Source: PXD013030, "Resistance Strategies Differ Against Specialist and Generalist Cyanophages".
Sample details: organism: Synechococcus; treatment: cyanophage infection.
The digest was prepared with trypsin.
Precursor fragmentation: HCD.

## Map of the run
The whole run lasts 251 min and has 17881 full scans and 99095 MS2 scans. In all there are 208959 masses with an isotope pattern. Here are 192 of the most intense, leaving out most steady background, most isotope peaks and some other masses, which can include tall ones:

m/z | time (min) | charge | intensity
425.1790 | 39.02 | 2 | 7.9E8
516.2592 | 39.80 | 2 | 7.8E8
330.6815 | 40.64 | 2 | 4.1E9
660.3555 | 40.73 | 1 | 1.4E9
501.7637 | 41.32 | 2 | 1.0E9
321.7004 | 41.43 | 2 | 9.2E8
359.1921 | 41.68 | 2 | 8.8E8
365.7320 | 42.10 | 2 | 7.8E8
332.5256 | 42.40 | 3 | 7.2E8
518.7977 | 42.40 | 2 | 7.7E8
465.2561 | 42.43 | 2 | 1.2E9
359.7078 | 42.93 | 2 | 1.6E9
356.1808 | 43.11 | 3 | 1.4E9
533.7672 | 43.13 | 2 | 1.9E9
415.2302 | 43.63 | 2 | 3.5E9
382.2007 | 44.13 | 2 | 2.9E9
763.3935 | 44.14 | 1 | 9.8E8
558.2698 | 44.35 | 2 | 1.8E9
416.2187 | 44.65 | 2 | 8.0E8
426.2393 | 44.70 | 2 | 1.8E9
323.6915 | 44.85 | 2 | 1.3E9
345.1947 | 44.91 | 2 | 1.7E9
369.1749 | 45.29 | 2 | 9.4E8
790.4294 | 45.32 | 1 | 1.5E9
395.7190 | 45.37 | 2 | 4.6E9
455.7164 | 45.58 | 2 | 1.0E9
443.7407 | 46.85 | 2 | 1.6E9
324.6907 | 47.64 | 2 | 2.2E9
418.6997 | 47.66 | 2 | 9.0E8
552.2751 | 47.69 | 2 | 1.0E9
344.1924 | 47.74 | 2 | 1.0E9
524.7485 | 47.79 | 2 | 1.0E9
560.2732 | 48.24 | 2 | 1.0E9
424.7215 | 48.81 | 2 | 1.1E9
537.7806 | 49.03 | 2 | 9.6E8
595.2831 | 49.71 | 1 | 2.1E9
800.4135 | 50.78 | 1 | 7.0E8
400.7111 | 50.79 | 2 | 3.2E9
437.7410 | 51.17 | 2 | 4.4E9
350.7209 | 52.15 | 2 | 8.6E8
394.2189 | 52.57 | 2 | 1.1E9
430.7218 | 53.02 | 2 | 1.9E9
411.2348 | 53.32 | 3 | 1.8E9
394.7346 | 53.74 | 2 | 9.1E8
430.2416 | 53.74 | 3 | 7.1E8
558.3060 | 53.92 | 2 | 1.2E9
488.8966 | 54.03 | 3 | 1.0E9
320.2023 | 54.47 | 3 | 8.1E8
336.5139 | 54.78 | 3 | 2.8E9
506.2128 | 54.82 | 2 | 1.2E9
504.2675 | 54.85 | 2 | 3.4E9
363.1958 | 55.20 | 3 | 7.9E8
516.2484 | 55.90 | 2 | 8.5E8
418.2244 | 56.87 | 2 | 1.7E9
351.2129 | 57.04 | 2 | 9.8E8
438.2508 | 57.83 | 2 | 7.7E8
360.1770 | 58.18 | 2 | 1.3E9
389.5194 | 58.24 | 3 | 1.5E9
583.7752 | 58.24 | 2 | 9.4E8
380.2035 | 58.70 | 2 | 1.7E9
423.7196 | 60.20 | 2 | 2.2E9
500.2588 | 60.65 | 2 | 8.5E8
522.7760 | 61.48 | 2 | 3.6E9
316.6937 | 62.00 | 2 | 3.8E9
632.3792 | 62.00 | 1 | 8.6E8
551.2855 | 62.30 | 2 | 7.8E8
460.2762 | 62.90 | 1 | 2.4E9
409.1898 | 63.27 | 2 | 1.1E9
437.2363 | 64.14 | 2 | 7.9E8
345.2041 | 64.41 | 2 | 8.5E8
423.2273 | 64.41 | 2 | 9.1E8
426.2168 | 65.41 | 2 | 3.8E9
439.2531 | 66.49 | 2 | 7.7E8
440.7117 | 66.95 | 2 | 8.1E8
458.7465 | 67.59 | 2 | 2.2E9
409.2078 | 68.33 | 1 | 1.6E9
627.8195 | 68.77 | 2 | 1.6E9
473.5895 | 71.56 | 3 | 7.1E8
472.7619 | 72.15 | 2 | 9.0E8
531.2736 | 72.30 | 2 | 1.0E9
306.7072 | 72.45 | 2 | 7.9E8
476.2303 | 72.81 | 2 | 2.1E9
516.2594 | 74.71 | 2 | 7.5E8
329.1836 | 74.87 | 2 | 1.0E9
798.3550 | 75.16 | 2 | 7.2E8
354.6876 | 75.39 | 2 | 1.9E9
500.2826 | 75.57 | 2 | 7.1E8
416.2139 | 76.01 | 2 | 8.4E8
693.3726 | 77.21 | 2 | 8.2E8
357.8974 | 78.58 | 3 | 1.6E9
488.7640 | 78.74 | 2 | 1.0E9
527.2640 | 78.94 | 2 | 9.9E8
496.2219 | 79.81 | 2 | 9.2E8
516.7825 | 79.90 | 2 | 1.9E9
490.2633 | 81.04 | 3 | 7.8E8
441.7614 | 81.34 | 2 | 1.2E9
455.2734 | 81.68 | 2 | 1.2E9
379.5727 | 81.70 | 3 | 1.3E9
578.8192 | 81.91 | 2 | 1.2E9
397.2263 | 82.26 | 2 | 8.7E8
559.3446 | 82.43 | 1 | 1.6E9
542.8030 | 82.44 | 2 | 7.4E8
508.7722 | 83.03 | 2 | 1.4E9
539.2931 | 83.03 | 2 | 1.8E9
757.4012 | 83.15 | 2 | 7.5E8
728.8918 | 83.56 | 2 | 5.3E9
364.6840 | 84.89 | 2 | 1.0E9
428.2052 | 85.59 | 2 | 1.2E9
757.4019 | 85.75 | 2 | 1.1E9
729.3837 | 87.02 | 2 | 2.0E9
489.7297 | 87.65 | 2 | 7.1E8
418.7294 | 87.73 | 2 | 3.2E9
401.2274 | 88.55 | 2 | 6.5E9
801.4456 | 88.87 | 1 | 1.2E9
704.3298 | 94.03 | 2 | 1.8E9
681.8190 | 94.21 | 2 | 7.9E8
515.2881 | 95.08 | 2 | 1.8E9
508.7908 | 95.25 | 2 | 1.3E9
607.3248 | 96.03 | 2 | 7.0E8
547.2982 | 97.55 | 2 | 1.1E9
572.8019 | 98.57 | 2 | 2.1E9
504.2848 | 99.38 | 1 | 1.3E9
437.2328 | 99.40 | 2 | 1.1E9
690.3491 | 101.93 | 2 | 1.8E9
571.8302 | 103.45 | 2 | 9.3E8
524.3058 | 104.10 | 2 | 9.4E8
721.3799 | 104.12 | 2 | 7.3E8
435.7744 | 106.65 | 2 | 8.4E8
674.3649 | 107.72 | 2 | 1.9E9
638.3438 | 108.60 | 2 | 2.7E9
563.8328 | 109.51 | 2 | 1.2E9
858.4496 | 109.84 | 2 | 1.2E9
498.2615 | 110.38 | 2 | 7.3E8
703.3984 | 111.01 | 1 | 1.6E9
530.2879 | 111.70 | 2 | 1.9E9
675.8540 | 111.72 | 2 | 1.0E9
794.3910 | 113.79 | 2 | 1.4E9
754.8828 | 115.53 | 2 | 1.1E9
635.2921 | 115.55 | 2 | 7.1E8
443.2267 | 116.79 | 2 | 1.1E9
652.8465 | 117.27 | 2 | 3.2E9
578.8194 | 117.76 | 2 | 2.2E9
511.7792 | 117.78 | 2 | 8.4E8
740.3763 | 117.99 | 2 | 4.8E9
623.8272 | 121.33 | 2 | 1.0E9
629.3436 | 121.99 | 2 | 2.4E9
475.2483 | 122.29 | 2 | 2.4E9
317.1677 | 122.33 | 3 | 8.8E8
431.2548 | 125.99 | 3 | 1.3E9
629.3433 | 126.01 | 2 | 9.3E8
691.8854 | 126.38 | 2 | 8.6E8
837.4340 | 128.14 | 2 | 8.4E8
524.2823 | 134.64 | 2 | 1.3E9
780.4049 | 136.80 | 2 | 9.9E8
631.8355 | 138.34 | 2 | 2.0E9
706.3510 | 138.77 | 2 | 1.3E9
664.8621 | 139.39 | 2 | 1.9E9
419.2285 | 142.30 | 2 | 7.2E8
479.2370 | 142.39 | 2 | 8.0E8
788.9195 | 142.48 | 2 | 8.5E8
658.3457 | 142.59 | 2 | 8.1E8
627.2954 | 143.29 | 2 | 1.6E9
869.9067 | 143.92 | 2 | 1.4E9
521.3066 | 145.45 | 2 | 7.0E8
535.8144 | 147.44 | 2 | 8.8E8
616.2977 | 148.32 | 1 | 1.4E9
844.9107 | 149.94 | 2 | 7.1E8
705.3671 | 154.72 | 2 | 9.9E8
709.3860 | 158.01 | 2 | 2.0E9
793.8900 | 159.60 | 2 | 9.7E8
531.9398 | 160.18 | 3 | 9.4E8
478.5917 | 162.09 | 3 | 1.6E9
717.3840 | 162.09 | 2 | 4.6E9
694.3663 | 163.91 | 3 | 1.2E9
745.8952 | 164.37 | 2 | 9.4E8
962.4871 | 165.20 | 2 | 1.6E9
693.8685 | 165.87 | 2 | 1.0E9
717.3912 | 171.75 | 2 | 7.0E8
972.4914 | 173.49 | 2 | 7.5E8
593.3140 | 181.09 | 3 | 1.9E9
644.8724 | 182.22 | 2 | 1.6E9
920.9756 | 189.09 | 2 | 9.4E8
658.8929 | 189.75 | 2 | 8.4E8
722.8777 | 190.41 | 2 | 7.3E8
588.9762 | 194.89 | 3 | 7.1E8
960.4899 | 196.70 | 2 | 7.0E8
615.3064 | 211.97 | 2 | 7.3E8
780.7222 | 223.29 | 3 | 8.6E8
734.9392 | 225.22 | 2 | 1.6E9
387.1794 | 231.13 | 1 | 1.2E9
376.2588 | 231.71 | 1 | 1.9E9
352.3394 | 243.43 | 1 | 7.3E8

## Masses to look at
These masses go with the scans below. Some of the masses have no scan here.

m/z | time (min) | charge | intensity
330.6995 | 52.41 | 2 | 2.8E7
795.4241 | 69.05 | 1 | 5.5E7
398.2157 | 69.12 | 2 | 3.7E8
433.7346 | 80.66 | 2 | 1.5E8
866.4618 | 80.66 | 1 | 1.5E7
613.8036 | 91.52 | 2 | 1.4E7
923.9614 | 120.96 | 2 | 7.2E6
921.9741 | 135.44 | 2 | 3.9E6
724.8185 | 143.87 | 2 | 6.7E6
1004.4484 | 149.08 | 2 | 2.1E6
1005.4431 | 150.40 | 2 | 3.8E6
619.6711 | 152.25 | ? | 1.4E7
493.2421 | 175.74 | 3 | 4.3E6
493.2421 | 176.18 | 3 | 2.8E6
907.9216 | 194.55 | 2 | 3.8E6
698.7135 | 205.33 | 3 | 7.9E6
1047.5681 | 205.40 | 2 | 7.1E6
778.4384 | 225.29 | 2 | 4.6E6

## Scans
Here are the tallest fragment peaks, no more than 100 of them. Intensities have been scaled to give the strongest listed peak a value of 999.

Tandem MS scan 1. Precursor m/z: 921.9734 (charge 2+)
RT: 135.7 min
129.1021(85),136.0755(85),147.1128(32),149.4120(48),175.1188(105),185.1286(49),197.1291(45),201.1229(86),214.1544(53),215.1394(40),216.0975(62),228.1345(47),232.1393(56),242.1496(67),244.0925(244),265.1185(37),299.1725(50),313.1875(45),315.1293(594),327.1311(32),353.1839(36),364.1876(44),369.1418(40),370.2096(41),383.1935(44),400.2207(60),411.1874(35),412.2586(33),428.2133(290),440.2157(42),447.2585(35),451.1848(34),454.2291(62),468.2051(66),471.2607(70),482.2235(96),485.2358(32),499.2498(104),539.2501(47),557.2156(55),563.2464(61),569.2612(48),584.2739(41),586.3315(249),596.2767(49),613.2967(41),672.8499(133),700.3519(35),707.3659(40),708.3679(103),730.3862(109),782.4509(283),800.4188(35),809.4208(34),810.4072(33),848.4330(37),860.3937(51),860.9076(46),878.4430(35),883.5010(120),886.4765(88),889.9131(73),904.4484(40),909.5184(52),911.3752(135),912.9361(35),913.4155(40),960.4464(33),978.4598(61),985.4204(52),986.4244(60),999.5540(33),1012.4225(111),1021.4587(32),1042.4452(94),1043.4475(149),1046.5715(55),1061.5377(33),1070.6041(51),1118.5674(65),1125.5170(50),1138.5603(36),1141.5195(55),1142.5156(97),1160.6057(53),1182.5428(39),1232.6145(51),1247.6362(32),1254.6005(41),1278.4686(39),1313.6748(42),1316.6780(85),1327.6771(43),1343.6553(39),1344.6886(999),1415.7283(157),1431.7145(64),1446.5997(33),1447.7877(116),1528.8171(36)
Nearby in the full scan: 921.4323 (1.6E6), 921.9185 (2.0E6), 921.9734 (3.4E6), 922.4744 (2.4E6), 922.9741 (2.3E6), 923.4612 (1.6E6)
Leading candidate: (+57.02)-GEALAPSNYTPVPSAVGR
Reliability: about even
Other candidates: GE(+57.02)ALAPSNYTPVPSAVGR [less likely]
Same sequence; the site is what is uncertain.
Fragment annotation (best match):
1344.6886  y13
315.1293  b3
428.2133  b4
782.4509  y8
586.3315  y6
244.0925  b2
1415.7283  y14
672.8499  y13^2
883.5010  y9
175.1188  y1
499.2498  b5
708.3679  y14^2
136.0755  immonium Y
216.0975  a2
563.2464  int PSNYT
400.2207  a4
232.1393  y2
1046.5715  y10
1141.5195  b11-NH3
1160.6057  y11
185.1286  int AL
228.1345  int AVG
197.1291  int PV
265.1185  int YT
1528.8171  y15
960.4464  b9
1247.6362  y12

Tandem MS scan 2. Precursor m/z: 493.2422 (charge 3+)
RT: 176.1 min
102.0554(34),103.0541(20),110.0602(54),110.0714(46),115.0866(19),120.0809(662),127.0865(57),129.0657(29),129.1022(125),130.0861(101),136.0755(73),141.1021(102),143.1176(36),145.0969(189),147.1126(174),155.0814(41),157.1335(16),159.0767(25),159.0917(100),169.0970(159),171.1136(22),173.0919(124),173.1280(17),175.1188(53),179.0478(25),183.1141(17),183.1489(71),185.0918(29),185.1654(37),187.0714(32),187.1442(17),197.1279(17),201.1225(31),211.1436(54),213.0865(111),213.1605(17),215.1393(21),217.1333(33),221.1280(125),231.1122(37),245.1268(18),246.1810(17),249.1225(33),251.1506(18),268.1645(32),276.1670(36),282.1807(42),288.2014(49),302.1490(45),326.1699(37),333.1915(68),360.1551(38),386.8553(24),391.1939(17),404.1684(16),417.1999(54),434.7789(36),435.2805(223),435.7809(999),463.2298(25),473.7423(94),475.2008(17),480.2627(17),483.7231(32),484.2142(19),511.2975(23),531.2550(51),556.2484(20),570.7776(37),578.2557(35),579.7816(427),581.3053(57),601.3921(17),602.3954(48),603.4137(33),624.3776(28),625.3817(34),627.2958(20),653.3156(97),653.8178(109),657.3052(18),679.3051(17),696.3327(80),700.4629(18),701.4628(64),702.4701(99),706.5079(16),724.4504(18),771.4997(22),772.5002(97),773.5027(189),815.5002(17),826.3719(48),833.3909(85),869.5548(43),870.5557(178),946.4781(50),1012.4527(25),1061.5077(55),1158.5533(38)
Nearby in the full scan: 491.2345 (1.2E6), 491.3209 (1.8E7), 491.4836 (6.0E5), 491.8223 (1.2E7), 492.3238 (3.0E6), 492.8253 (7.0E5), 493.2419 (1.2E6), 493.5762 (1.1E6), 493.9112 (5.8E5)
Leading candidate: ATFPDLHDTFWK
Reliability: almost certain
Fragment annotation:
120.0809  immonium F
579.7816  y9^2
145.0969  a2
147.1126  y1
129.1022  y1-H2O
173.0919  b2
653.8178  y10^2 M+1
130.0861  y1-NH3
159.0917  immonium W
653.3156  y10^2
473.7423  y7^2
833.3909  y6
696.3327  y5
333.1915  y2
581.3053  y4
1061.5077  y8
417.1999  y6^2
531.2550  y8^2
946.4781  y7
110.0714  immonium H
302.1490  b3-H2O
155.0814  b2-H2O
1158.5533  y9
360.1551  int FPD
326.1699  int PDL
570.7776  y9-H2O^2
578.2557  int PDLHD
463.2298  y3-NH3
386.8553  y9^3
657.3052  b11-H2O^2
480.2627  y3
679.3051  y5-NH3

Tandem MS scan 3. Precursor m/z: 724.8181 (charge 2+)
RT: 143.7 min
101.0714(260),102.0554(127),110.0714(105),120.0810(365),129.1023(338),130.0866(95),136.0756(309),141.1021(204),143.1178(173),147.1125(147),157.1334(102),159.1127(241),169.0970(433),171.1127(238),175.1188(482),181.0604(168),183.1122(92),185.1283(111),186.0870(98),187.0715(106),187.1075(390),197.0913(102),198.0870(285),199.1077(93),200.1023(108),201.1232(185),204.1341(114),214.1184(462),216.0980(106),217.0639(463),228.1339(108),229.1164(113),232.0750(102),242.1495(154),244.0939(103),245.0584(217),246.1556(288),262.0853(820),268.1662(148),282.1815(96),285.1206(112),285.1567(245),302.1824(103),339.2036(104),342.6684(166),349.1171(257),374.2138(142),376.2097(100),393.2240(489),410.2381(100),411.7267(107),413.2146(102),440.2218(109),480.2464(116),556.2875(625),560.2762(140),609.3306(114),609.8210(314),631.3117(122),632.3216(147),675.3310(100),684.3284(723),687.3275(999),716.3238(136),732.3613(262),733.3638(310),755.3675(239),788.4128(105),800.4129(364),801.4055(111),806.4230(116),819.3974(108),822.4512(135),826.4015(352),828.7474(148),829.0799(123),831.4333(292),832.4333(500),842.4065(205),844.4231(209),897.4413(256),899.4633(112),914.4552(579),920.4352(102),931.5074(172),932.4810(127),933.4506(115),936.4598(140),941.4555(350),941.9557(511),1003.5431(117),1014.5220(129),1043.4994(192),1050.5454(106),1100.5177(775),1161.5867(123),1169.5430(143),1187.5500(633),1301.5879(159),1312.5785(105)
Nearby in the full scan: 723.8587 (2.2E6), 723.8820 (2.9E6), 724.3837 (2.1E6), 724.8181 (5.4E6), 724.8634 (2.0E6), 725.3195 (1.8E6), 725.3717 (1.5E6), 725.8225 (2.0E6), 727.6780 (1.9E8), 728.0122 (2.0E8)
Leading candidate: M(+15.99)NSGENIMYFAR
Reliability: almost certain
Fragment annotation:
687.3275  y5
262.0853  b2
1100.5177  y9
1187.5500  y10
556.2875  y4
914.4552  y7
393.2240  y3
175.1188  y1
120.0810  immonium F
800.4129  y6
136.0756  immonium Y
246.1556  y2
198.0870  b2-CH4SO
349.1171  b3
245.0584  b2-NH3
1043.4994  y8
1301.5879  y11
1169.5430  y10-H2O
102.0554  immonium E
285.1206  b3-CH4SO

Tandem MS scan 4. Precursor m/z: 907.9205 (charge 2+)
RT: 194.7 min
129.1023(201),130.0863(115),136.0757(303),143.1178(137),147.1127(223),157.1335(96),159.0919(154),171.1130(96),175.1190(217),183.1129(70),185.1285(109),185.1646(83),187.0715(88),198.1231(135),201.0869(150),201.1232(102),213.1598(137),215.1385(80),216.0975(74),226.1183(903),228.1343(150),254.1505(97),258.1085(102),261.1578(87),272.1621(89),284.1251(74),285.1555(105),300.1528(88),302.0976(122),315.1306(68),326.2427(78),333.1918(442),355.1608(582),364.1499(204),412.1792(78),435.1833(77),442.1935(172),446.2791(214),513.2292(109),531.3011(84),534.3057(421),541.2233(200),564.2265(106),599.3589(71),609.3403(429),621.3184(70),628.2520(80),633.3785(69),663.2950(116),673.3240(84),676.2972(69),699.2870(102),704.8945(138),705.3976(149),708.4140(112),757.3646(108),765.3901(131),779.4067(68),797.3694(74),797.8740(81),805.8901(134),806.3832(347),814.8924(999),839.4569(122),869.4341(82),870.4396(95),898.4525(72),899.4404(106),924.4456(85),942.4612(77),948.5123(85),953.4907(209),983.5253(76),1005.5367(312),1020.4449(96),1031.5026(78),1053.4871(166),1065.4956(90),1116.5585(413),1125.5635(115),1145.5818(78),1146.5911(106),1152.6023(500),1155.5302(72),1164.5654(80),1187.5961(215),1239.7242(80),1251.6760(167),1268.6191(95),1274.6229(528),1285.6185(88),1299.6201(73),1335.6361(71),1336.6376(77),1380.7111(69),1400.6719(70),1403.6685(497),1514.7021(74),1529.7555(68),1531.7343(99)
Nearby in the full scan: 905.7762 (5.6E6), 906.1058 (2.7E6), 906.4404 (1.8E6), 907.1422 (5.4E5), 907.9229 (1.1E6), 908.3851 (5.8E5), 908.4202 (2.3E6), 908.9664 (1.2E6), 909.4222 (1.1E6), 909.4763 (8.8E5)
Leading candidate: ADPQESAYNMVYLWK
Reliability: almost certain
Fragment annotation:
814.8924  y13^2
355.1608  int PQE
1274.6229  y10
1403.6685  y11
333.1918  y2
609.3403  y4
1116.5585  y8
806.3832  y13-NH3^2
136.0757  immonium Y
147.1127  y1
1187.5961  y9
446.2791  y3
953.4907  y7
129.1023  y1-H2O
541.2233  b5
442.1935  int PQES
159.0919  immonium W
805.8901  y13-H2O^2
839.4569  y6
130.0863  y1-NH3
708.4140  y5
513.2292  a5
757.3646  y12-H2O^2
699.2870  b7
1531.7343  y12
187.0715  b2
628.2520  b6
412.1792  b4
1514.7021  y12-NH3
284.1251  b3
676.2972  int PQESAY

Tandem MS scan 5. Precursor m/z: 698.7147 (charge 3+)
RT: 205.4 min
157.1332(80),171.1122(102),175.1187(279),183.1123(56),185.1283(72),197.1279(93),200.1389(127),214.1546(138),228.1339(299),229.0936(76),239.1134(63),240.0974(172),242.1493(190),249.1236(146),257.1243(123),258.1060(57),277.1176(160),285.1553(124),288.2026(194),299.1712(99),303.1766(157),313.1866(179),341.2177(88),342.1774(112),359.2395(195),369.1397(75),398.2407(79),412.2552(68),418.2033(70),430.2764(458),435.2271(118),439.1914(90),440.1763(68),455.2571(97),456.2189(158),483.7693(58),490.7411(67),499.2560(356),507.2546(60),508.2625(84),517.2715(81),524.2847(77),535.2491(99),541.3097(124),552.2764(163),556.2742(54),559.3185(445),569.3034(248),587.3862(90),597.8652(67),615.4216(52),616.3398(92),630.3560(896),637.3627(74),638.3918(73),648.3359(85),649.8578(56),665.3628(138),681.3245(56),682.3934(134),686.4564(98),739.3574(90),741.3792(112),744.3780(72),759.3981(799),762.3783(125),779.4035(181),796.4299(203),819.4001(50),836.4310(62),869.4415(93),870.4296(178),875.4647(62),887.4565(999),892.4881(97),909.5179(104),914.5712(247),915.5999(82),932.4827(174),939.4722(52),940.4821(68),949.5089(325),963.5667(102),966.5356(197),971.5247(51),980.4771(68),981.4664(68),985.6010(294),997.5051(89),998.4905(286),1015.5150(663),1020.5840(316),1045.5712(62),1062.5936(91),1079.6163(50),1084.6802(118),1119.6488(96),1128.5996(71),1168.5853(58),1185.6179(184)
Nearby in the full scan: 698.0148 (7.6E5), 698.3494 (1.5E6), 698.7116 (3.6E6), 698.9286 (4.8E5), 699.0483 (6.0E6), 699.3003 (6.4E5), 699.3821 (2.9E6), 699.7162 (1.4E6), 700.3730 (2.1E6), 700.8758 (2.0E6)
Leading candidate: LNNNLLNLGIQQEAEAALR
Reliability: almost certain
Fragment annotation:
887.4565  y8
630.3560  y6
759.3981  y7
1015.5150  y9
430.2764  y4
559.3185  y5
499.2560  y9-H2O^2
949.5089  b9-NH3
228.1339  b2
998.4905  y9-NH3
175.1187  y1
569.3034  b5
796.4299  b7
966.5356  b9
359.2395  y3
288.2026  y2
242.1493  int IQ
1185.6179  y11
779.4035  b7-NH3
870.4296  y8-NH3
240.0974  int QE-H2O
552.2764  b5-NH3
456.2189  b4
665.3628  b6-NH3
214.1546  int IQ-CO
682.3934  b6
200.1389  a2
285.1553  int NLG
541.3097  y5-H2O
257.1243  int QQ
435.2271  y8-H2O^2
342.1774  b3
909.5179  b8
171.1122  int LG
299.1712  int GIQ
455.2571  int NNLL
892.4881  b8-NH3
869.4415  y8-H2O
1062.5936  b10-NH3
439.1914  b4-NH3
997.5051  y9-H2O
341.2177  int NLL
508.2625  y9^2
157.1332  int AL-CO
398.2407  int LNLG
229.0936  int NN
185.1283  int AL
1128.5996  y10
412.2552  int LGIQ
1168.5853  y11-NH3
258.1060  int QE
649.8578  y12^2
1079.6163  b10

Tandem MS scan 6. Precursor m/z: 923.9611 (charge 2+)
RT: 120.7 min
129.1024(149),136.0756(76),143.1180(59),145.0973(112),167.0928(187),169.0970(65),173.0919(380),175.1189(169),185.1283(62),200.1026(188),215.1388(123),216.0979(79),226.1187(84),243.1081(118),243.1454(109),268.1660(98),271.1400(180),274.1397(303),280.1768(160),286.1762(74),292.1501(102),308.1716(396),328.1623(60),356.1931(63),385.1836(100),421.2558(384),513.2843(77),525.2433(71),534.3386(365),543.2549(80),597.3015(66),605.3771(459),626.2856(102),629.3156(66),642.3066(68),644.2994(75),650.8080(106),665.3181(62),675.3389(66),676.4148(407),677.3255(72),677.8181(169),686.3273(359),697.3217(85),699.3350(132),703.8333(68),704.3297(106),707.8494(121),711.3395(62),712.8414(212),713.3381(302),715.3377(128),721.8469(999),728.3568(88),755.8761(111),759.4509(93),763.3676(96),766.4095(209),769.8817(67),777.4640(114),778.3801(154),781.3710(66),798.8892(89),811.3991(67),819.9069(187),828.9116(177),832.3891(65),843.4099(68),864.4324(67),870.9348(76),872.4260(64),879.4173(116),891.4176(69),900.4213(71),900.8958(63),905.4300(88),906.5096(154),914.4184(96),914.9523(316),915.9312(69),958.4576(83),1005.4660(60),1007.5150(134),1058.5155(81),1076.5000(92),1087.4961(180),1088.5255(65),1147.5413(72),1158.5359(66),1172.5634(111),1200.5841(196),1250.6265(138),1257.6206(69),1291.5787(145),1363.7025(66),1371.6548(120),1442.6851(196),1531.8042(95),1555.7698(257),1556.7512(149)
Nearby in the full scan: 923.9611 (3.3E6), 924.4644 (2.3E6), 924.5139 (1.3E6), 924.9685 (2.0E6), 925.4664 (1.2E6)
Leading candidate: AAGAGGGTTAKDELGNAITAT
Reliability: almost certain
Fragment annotation:
721.8469  b17^2
173.0919  y2-H2O
686.3273  b16^2
914.9523  p-H2O^2
274.1397  y3-H2O
713.3381  b17-NH3^2
1555.7698  b18
712.8414  b17-H2O^2
1442.6851  b17
1200.5841  b14
200.1026  b3
819.9069  b19-H2O^2
1087.4961  b13
271.1400  b4
828.9116  b19^2
677.8181  b16-NH3^2
715.3377  b10
215.1388  int IT
1371.6548  b16
243.1081  int GNA
243.1454  a4
292.1501  y3
626.2856  b9-H2O
385.1836  b6
268.1660  int AIT-H2O
697.3217  b10-H2O
958.4576  b12
543.2549  b8
216.0979  int GGT
644.2994  b9
286.1762  int AIT
677.3255  b16-H2O^2
525.2433  b8-H2O
864.4324  b20^2
769.8817  b18-NH3^2
356.1931  int LGNA
185.1283  int AI
328.1623  b5

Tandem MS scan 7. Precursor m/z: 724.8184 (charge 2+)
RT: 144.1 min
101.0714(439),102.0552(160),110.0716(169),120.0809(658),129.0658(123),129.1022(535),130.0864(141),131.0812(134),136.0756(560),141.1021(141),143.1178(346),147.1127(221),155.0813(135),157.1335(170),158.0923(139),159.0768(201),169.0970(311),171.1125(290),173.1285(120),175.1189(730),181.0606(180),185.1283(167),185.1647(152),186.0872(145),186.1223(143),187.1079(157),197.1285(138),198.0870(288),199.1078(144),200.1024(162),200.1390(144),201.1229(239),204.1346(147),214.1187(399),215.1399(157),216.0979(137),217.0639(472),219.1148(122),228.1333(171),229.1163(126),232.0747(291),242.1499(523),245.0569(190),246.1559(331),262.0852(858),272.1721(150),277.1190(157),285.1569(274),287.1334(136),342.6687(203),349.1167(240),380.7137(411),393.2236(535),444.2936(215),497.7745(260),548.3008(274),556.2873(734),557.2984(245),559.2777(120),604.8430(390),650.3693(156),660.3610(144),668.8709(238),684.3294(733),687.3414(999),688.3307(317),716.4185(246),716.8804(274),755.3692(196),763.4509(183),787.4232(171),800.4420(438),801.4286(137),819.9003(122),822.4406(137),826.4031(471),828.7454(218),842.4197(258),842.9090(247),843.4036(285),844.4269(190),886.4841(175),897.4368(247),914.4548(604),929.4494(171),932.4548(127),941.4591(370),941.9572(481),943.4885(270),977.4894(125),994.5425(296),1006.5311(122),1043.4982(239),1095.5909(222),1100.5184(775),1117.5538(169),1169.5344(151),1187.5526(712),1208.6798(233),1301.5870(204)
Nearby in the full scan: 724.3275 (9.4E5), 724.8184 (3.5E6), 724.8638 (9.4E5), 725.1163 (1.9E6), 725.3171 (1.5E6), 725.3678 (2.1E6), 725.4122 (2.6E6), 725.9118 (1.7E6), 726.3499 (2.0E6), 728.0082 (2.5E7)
Same precursor as scan 3 and at about the same time. Shared peaks include scan 3's y2, y3, y4, y7, y8, y9, y10 and y11.
Leading candidate: M(+15.99)NSGENIMYFAR
Reliability: almost certain
Fragment annotation:
262.0852  b2
1100.5184  y9
556.2873  y4
175.1189  y1
1187.5526  y10
120.0809  immonium F
914.4548  y7
136.0756  immonium Y
393.2236  y3
246.1559  y2
198.0870  b2-CH4SO
349.1167  b3
1043.4982  y8
1301.5870  y11
245.0569  b2-NH3
102.0552  immonium E
1169.5344  y10-H2O
158.0923  y1-NH3

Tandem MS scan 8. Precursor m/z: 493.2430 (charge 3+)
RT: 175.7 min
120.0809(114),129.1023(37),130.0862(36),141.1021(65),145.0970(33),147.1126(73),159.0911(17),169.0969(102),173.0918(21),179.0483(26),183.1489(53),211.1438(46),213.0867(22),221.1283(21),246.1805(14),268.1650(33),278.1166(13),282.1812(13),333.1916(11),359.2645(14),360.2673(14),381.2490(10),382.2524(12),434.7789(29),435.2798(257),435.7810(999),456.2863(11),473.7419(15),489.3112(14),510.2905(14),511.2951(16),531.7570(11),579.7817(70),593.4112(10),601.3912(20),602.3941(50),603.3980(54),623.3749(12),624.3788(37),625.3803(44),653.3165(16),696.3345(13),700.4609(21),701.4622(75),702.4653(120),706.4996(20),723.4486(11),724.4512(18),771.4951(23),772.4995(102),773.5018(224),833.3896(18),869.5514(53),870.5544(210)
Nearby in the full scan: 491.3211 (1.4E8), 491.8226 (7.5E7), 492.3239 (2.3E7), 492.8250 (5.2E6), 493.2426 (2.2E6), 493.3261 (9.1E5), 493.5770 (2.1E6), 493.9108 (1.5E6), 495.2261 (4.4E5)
Same precursor as scan 2 and at about the same time. Recurring here: scan 2's b2, y1, y2, y5, y6, y7^2, y9^2 and y10^2.
Leading candidate: ATFPDLHDTFWK
Reliability: highly likely
Fragment annotation:
120.0809  immonium F
147.1126  y1
579.7817  y9^2
129.1023  y1-H2O
130.0862  y1-NH3
145.0970  a2
173.0918  b2
833.3896  y6
159.0911  immonium W
653.3165  y10^2
473.7419  y7^2
696.3345  y5
333.1916  y2

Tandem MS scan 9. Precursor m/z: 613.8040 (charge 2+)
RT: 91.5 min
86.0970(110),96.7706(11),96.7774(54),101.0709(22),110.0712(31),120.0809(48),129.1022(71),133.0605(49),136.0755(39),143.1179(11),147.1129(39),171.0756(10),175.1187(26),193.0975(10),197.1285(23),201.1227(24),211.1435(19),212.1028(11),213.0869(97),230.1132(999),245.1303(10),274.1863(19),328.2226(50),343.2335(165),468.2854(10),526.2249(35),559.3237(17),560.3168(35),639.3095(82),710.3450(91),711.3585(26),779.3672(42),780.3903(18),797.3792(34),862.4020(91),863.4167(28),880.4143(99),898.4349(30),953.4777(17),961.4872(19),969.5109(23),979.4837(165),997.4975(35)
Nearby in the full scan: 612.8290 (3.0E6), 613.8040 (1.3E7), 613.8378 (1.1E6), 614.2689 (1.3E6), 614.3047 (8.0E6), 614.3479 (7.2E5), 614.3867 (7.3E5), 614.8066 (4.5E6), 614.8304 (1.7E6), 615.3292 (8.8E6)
Leading candidate: SVDSHLASTVPN
Reliability: almost certain
Fragment annotation:
230.1132  y2
979.4837  b10-H2O
86.0970  immonium L/I
880.4143  b9-H2O
213.0869  y2-NH3
710.3450  b7
639.3095  b6
133.0605  y1
779.3672  b8-H2O
526.2249  b5
997.4975  b10
797.3792  b8
110.0712  immonium H
201.1227  int TV
197.1285  int VP
212.1028  y2-H2O

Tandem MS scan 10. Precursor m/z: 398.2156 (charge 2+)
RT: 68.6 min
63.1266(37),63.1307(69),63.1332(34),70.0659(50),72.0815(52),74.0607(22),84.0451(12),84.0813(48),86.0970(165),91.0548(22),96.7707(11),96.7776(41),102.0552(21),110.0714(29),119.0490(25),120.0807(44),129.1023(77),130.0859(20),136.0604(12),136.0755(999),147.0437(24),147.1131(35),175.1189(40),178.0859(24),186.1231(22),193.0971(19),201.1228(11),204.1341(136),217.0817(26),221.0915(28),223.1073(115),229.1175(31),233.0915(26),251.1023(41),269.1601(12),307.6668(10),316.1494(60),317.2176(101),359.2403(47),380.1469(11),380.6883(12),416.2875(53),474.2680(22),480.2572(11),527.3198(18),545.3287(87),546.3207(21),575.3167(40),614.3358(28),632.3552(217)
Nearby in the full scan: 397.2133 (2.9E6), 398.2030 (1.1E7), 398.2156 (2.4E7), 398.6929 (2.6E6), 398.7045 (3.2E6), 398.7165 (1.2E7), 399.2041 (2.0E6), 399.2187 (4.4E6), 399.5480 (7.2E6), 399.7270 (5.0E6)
Leading candidate: YSEVLGK
Reliability: almost certain
Fragment annotation:
136.0755  immonium Y
632.3552  y6
86.0970  immonium L/I
204.1341  y2
223.1073  a2
317.2176  y3
545.3287  y5
129.1023  y1-H2O
316.1494  int SEV
416.2875  y4
72.0815  immonium V
84.0813  immonium K-NH3
251.1023  b2
147.1131  y1
229.1175  int EV
217.0817  int SE
233.0915  b2-H2O
186.1231  y2-H2O
102.0552  immonium E
130.0859  y1-NH3
527.3198  y5-H2O
84.0451  immonium E-H2O
201.1228  int EV-CO
380.1469  b3

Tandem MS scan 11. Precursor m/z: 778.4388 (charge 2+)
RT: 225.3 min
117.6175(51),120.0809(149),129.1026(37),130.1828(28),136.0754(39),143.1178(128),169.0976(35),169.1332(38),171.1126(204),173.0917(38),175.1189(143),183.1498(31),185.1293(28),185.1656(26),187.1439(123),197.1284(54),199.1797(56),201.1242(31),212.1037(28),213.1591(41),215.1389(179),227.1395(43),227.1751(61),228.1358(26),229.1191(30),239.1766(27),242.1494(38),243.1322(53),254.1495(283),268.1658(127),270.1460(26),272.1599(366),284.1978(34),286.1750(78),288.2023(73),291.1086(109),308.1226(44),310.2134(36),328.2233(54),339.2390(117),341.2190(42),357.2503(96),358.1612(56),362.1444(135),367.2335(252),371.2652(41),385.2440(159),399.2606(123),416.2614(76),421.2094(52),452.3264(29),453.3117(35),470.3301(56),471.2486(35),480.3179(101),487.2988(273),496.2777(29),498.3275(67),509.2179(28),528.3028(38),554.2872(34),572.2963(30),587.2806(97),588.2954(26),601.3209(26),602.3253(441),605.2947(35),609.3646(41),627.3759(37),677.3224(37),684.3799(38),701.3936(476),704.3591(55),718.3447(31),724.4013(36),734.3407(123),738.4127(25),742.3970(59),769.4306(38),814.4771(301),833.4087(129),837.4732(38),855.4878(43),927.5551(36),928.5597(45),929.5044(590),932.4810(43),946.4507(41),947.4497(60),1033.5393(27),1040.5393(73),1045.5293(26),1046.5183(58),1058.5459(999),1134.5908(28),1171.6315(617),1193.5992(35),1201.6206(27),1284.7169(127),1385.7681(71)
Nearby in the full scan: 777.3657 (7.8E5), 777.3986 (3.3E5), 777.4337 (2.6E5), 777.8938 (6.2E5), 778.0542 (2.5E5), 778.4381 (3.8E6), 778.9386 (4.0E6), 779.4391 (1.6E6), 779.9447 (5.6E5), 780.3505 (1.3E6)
Leading candidate: VATLLEDLVDAQLR
Reliability: almost certain
Fragment annotation:
1058.5459  y9
1171.6315  y10
929.5044  y8
701.3936  y6
602.3253  y5
272.1599  b3
814.4771  y7
254.1495  b3-H2O
487.2988  y4
367.2335  b4-H2O
171.1126  b2
215.1389  int TL
385.2440  b4
175.1189  y1
143.1178  a2
268.1658  int ATL-H2O
1284.7169  y11
187.1439  int TL-CO
399.2606  int ATLL
480.3179  b5-H2O
357.2503  a4
286.1750  int ATL
416.2614  y3
288.2023  y2
1040.5393  y9-H2O
1385.7681  y12
498.3275  b5
227.1751  int LL
742.3970  b7
199.1797  int LL-CO
358.1612  int LED
470.3301  a5
197.1284  int TL-H2O
328.2233  int TLL
243.1322  int LE
855.4878  b8
213.1591  int LV
609.3646  b6-H2O
242.1494  int QL
173.0917  int AT
837.4732  b8-H2O
769.4306  p-H2O^2
627.3759  b6
310.2134  int TLL-H2O
201.1242  int DL-CO
229.1191  int DL
185.1656  int LV-CO

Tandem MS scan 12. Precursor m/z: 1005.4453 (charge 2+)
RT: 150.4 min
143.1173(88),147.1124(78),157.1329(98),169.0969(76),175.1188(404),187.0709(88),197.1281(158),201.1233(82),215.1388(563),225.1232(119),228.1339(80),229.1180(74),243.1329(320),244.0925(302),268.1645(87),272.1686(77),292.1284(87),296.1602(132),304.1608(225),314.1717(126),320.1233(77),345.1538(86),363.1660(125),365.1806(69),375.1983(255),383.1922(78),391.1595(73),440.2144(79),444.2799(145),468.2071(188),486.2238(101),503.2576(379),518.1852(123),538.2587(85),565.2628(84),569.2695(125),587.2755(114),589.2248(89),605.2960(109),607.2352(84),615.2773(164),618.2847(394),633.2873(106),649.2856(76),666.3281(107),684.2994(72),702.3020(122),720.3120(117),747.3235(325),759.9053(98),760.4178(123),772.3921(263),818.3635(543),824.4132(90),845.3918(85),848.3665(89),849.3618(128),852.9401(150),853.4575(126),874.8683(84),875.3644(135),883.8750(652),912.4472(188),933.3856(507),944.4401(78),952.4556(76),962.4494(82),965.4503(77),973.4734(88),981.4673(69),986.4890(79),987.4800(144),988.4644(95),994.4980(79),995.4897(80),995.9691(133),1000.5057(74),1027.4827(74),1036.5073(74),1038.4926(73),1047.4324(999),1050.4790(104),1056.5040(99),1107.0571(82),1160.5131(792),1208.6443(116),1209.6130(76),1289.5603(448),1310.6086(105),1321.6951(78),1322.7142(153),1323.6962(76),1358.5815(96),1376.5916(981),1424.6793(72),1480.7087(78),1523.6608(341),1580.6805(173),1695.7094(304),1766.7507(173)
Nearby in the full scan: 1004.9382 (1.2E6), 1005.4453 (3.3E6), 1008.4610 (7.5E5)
Leading candidate: ELAN(+0.98)GFSELNDAEDQAER via the M+1 peak
Reliability: highly likely
Fragment annotation:
1047.4324  y9
1376.5916  y12
1160.5131  y10
883.8750  y16^2
215.1388  a2
818.3635  y7
933.3856  y8
1289.5603  y11
175.1188  y1
618.2847  y5
503.2576  y4
1523.6608  y13
747.3235  y6
243.1329  b2
1695.7094  y15
244.0925  int DQ
375.1983  y3
304.1608  y2
468.2071  b5-H2O
1766.7507  y16
1580.6805  y14
615.2773  b6-H2O
875.3644  y16-NH3^2
296.1602  b3-H2O
849.3618  b8
314.1717  b3
702.3020  b7-H2O
225.1232  b2-H2O
720.3120  b7
605.2960  a6
633.2873  b6
486.2238  b5
1358.5815  y12-H2O
187.0709  int AN(+0.98)
292.1284  int GFS
874.8683  y16-H2O^2
962.4494  b9
228.1339  int LN
944.4401  b9-H2O
320.1233  int N(+0.98)GF
391.1595  int AN(+0.98)GF

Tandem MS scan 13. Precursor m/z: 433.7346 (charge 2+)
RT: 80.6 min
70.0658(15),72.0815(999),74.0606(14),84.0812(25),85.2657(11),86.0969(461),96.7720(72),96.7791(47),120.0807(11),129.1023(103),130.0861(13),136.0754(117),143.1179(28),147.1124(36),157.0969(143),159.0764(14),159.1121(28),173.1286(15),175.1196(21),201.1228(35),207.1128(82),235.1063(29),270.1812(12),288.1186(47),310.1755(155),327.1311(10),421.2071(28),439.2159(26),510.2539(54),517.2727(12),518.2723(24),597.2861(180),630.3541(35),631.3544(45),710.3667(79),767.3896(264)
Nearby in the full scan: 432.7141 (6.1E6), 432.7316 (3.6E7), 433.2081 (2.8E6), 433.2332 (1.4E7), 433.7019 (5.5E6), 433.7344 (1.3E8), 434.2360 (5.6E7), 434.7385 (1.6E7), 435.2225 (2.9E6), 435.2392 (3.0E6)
Leading candidate: VGLSAEYK
Reliability: almost certain
Fragment annotation:
72.0815  immonium V
86.0969  immonium L/I
767.3896  y7
597.2861  y5
310.1755  y2
157.0969  b2
136.0754  immonium Y
129.1023  a2
710.3667  y6
510.2539  y4
288.1186  int SAE
147.1124  y1
201.1228  int LS
421.2071  y3-H2O
439.2159  y3
84.0812  immonium K-NH3
173.1286  int LS-CO
159.0764  int SA
130.0861  y1-NH3
270.1812  b3

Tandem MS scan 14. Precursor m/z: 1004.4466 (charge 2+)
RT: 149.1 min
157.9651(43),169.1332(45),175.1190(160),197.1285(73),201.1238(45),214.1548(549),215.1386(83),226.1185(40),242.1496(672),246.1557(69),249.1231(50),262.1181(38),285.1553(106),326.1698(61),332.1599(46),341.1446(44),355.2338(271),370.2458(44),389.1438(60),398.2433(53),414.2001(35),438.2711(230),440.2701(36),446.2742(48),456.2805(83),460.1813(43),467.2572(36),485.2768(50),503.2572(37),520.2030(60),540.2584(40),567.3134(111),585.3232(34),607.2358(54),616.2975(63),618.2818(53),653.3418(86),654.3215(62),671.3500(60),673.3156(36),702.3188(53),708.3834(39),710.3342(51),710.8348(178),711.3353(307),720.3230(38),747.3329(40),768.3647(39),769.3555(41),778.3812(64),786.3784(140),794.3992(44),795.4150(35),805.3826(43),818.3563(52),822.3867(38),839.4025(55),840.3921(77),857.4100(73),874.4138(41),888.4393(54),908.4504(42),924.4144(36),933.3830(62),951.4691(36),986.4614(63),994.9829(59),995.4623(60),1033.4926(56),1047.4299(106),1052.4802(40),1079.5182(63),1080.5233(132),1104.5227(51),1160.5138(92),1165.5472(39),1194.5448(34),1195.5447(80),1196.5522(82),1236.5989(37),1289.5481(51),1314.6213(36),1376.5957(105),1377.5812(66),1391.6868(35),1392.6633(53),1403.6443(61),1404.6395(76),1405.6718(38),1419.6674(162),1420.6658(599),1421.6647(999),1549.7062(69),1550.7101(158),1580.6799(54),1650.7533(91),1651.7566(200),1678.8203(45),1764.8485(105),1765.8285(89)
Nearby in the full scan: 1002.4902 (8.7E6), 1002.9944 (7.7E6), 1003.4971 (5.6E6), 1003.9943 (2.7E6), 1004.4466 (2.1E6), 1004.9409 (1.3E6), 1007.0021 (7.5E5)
Leading candidate: ELANGFSELNDAEDQAER
Reliability: highly likely
Fragment annotation:
175.1190  y1
1047.4299  y9
1376.5957  y12
1160.5138  y10
215.1386  a2
933.3830  y8
995.4623  p-H2O^2
1580.6799  y14
618.2818  y5
702.3188  b7-NH3
818.3563  y7
1289.5481  y11
747.3329  y6
503.2572  y4

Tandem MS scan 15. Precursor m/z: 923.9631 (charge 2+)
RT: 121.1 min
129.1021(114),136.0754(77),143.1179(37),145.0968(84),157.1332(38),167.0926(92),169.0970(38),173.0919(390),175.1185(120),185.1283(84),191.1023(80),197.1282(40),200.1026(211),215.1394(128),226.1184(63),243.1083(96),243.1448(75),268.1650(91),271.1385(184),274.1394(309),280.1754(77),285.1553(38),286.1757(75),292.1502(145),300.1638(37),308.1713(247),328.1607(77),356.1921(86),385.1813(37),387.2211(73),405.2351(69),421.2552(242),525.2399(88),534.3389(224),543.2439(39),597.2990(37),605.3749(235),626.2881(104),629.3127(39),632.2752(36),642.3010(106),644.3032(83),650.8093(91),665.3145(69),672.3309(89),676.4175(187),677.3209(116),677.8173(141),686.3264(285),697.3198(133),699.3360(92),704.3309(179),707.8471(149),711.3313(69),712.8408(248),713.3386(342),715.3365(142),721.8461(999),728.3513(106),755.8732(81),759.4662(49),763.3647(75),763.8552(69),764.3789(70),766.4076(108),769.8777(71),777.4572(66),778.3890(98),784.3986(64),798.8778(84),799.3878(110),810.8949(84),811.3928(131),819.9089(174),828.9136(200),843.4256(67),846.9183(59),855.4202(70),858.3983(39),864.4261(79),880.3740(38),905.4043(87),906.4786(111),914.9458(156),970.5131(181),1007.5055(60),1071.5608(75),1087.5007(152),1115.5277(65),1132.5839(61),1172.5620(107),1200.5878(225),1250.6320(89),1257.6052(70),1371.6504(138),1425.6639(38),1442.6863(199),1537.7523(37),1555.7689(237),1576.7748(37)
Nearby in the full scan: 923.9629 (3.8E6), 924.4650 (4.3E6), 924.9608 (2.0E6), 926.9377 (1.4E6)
The same precursor as scan 6 and at about the same time. Shared peaks include scan 6's b16, b16^2, b17, b17^2, b18, b19^2, b20^2 and y3.
Leading candidate: AAGAGGGTTAKDELGNAITAT
Reliability: almost certain
Fragment annotation:
721.8461  b17^2
173.0919  y2-H2O
713.3386  b17-NH3^2
274.1394  y3-H2O
686.3264  b16^2
712.8408  b17-H2O^2
1555.7689  b18
1200.5878  b14
200.1026  b3
828.9136  b19^2
1442.6863  b17
271.1385  b4
819.9089  b19-H2O^2
914.9458  p-H2O^2
1087.5007  b13
292.1502  y3
715.3365  b10
677.8173  b16-NH3^2
1371.6504  b16
697.3198  b10-H2O
215.1394  int IT
677.3209  b16-H2O^2
626.2881  b9-H2O
778.3890  b18^2
243.1083  int GNA
268.1650  int AIT-H2O
525.2399  b8-H2O
356.1921  int LGNA
185.1283  int AI
644.3032  b9
191.1023  y2
864.4261  b20^2
328.1607  b5
243.1448  a4
286.1757  int AIT
387.2211  y4-H2O
769.8777  b18-NH3^2
855.4202  b20-H2O^2
1257.6052  b15
405.2351  y4
843.4256  b11
1132.5839  y11
197.1282  int IT-H2O
629.3127  b15^2
285.1553  int LGN
157.1332  int AI-CO
1425.6639  b17-NH3
385.1813  b6
300.1638  a5
1576.7748  y17
1537.7523  b18-H2O

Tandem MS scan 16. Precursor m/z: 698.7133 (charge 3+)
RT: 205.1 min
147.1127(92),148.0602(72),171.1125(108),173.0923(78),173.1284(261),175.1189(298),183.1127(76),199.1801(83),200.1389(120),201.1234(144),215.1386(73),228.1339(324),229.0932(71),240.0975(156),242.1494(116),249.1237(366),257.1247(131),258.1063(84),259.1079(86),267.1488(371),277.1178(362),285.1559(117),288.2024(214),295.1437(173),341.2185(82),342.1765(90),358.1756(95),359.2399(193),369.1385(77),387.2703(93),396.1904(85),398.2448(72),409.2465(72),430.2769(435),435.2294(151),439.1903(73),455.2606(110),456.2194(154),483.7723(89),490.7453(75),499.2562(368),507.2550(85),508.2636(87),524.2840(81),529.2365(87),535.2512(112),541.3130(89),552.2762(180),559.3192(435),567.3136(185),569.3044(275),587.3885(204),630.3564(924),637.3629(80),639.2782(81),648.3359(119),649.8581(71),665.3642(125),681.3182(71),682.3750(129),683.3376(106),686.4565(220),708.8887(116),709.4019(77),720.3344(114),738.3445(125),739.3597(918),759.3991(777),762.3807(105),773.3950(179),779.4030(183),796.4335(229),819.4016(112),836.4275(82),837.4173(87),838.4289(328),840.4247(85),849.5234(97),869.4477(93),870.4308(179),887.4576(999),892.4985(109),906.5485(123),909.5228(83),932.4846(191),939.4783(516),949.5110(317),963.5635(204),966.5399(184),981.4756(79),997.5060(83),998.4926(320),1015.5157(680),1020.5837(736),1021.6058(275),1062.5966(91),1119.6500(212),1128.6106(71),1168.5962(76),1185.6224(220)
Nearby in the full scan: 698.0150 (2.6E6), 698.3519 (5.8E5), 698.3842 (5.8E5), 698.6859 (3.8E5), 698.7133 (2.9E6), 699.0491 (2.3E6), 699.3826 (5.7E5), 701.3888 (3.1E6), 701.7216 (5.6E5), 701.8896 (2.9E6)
The same precursor as scan 5 and at about the same time. Recurring here: scan 5's y6, y7, y8, y9, y9^2, y10, y11 and y12^2.
Leading candidate: LNNNLLNLGIQQEAEAALR
Reliability: almost certain
Fragment annotation:
887.4576  y8
630.3564  y6
759.3991  y7
1015.5157  y9
430.2769  y4
559.3192  y5
499.2562  y9-H2O^2
228.1339  b2
998.4926  y9-NH3
949.5110  b9-NH3
175.1189  y1
569.3044  b5
796.4335  b7
1185.6224  y11
288.2024  y2
359.2399  y3
966.5399  b9
779.4030  b7-NH3
552.2762  b5-NH3
870.4308  y8-NH3
240.0975  int QE-H2O
456.2194  b4
435.2294  y8-H2O^2
257.1247  int QQ
665.3642  b6-NH3
200.1389  a2
285.1559  int NLG
242.1494  int IQ
455.2606  int NNLL
171.1125  int LG
869.4477  y8-H2O
1062.5966  b10-NH3
342.1765  b3
541.3130  y5-H2O
508.2636  y9^2
258.1063  int QE
909.5228  b8
997.5060  y9-H2O
341.2185  int NLL
1168.5962  y11-NH3
439.1903  b4-NH3
229.0932  int NN
649.8581  y12^2
1128.6106  y10

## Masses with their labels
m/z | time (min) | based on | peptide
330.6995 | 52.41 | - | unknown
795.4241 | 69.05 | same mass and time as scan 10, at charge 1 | YSEVLGK
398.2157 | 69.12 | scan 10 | YSEVLGK
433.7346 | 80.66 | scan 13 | VGLSAEYK
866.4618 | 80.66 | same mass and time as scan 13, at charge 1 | VGLSAEYK
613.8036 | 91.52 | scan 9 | SVDSHLASTVPN
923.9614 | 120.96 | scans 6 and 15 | AAGAGGGTTAKDELGNAITAT
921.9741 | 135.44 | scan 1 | (+57.02)-GEALAPSNYTPVPSAVGR (only a guess)
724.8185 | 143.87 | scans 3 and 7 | M(+15.99)NSGENIMYFAR
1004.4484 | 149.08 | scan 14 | ELANGFSELNDAEDQAER
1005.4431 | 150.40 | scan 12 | ELAN(+0.98)GFSELNDAEDQAER via the M+1 peak
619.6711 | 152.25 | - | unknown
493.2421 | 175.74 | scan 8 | ATFPDLHDTFWK
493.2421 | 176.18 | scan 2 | ATFPDLHDTFWK
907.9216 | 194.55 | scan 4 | ADPQESAYNMVYLWK
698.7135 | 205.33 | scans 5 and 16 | LNNNLLNLGIQQEAEAALR
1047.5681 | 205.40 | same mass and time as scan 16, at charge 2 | LNNNLLNLGIQQEAEAALR
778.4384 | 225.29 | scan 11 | VATLLEDLVDAQLR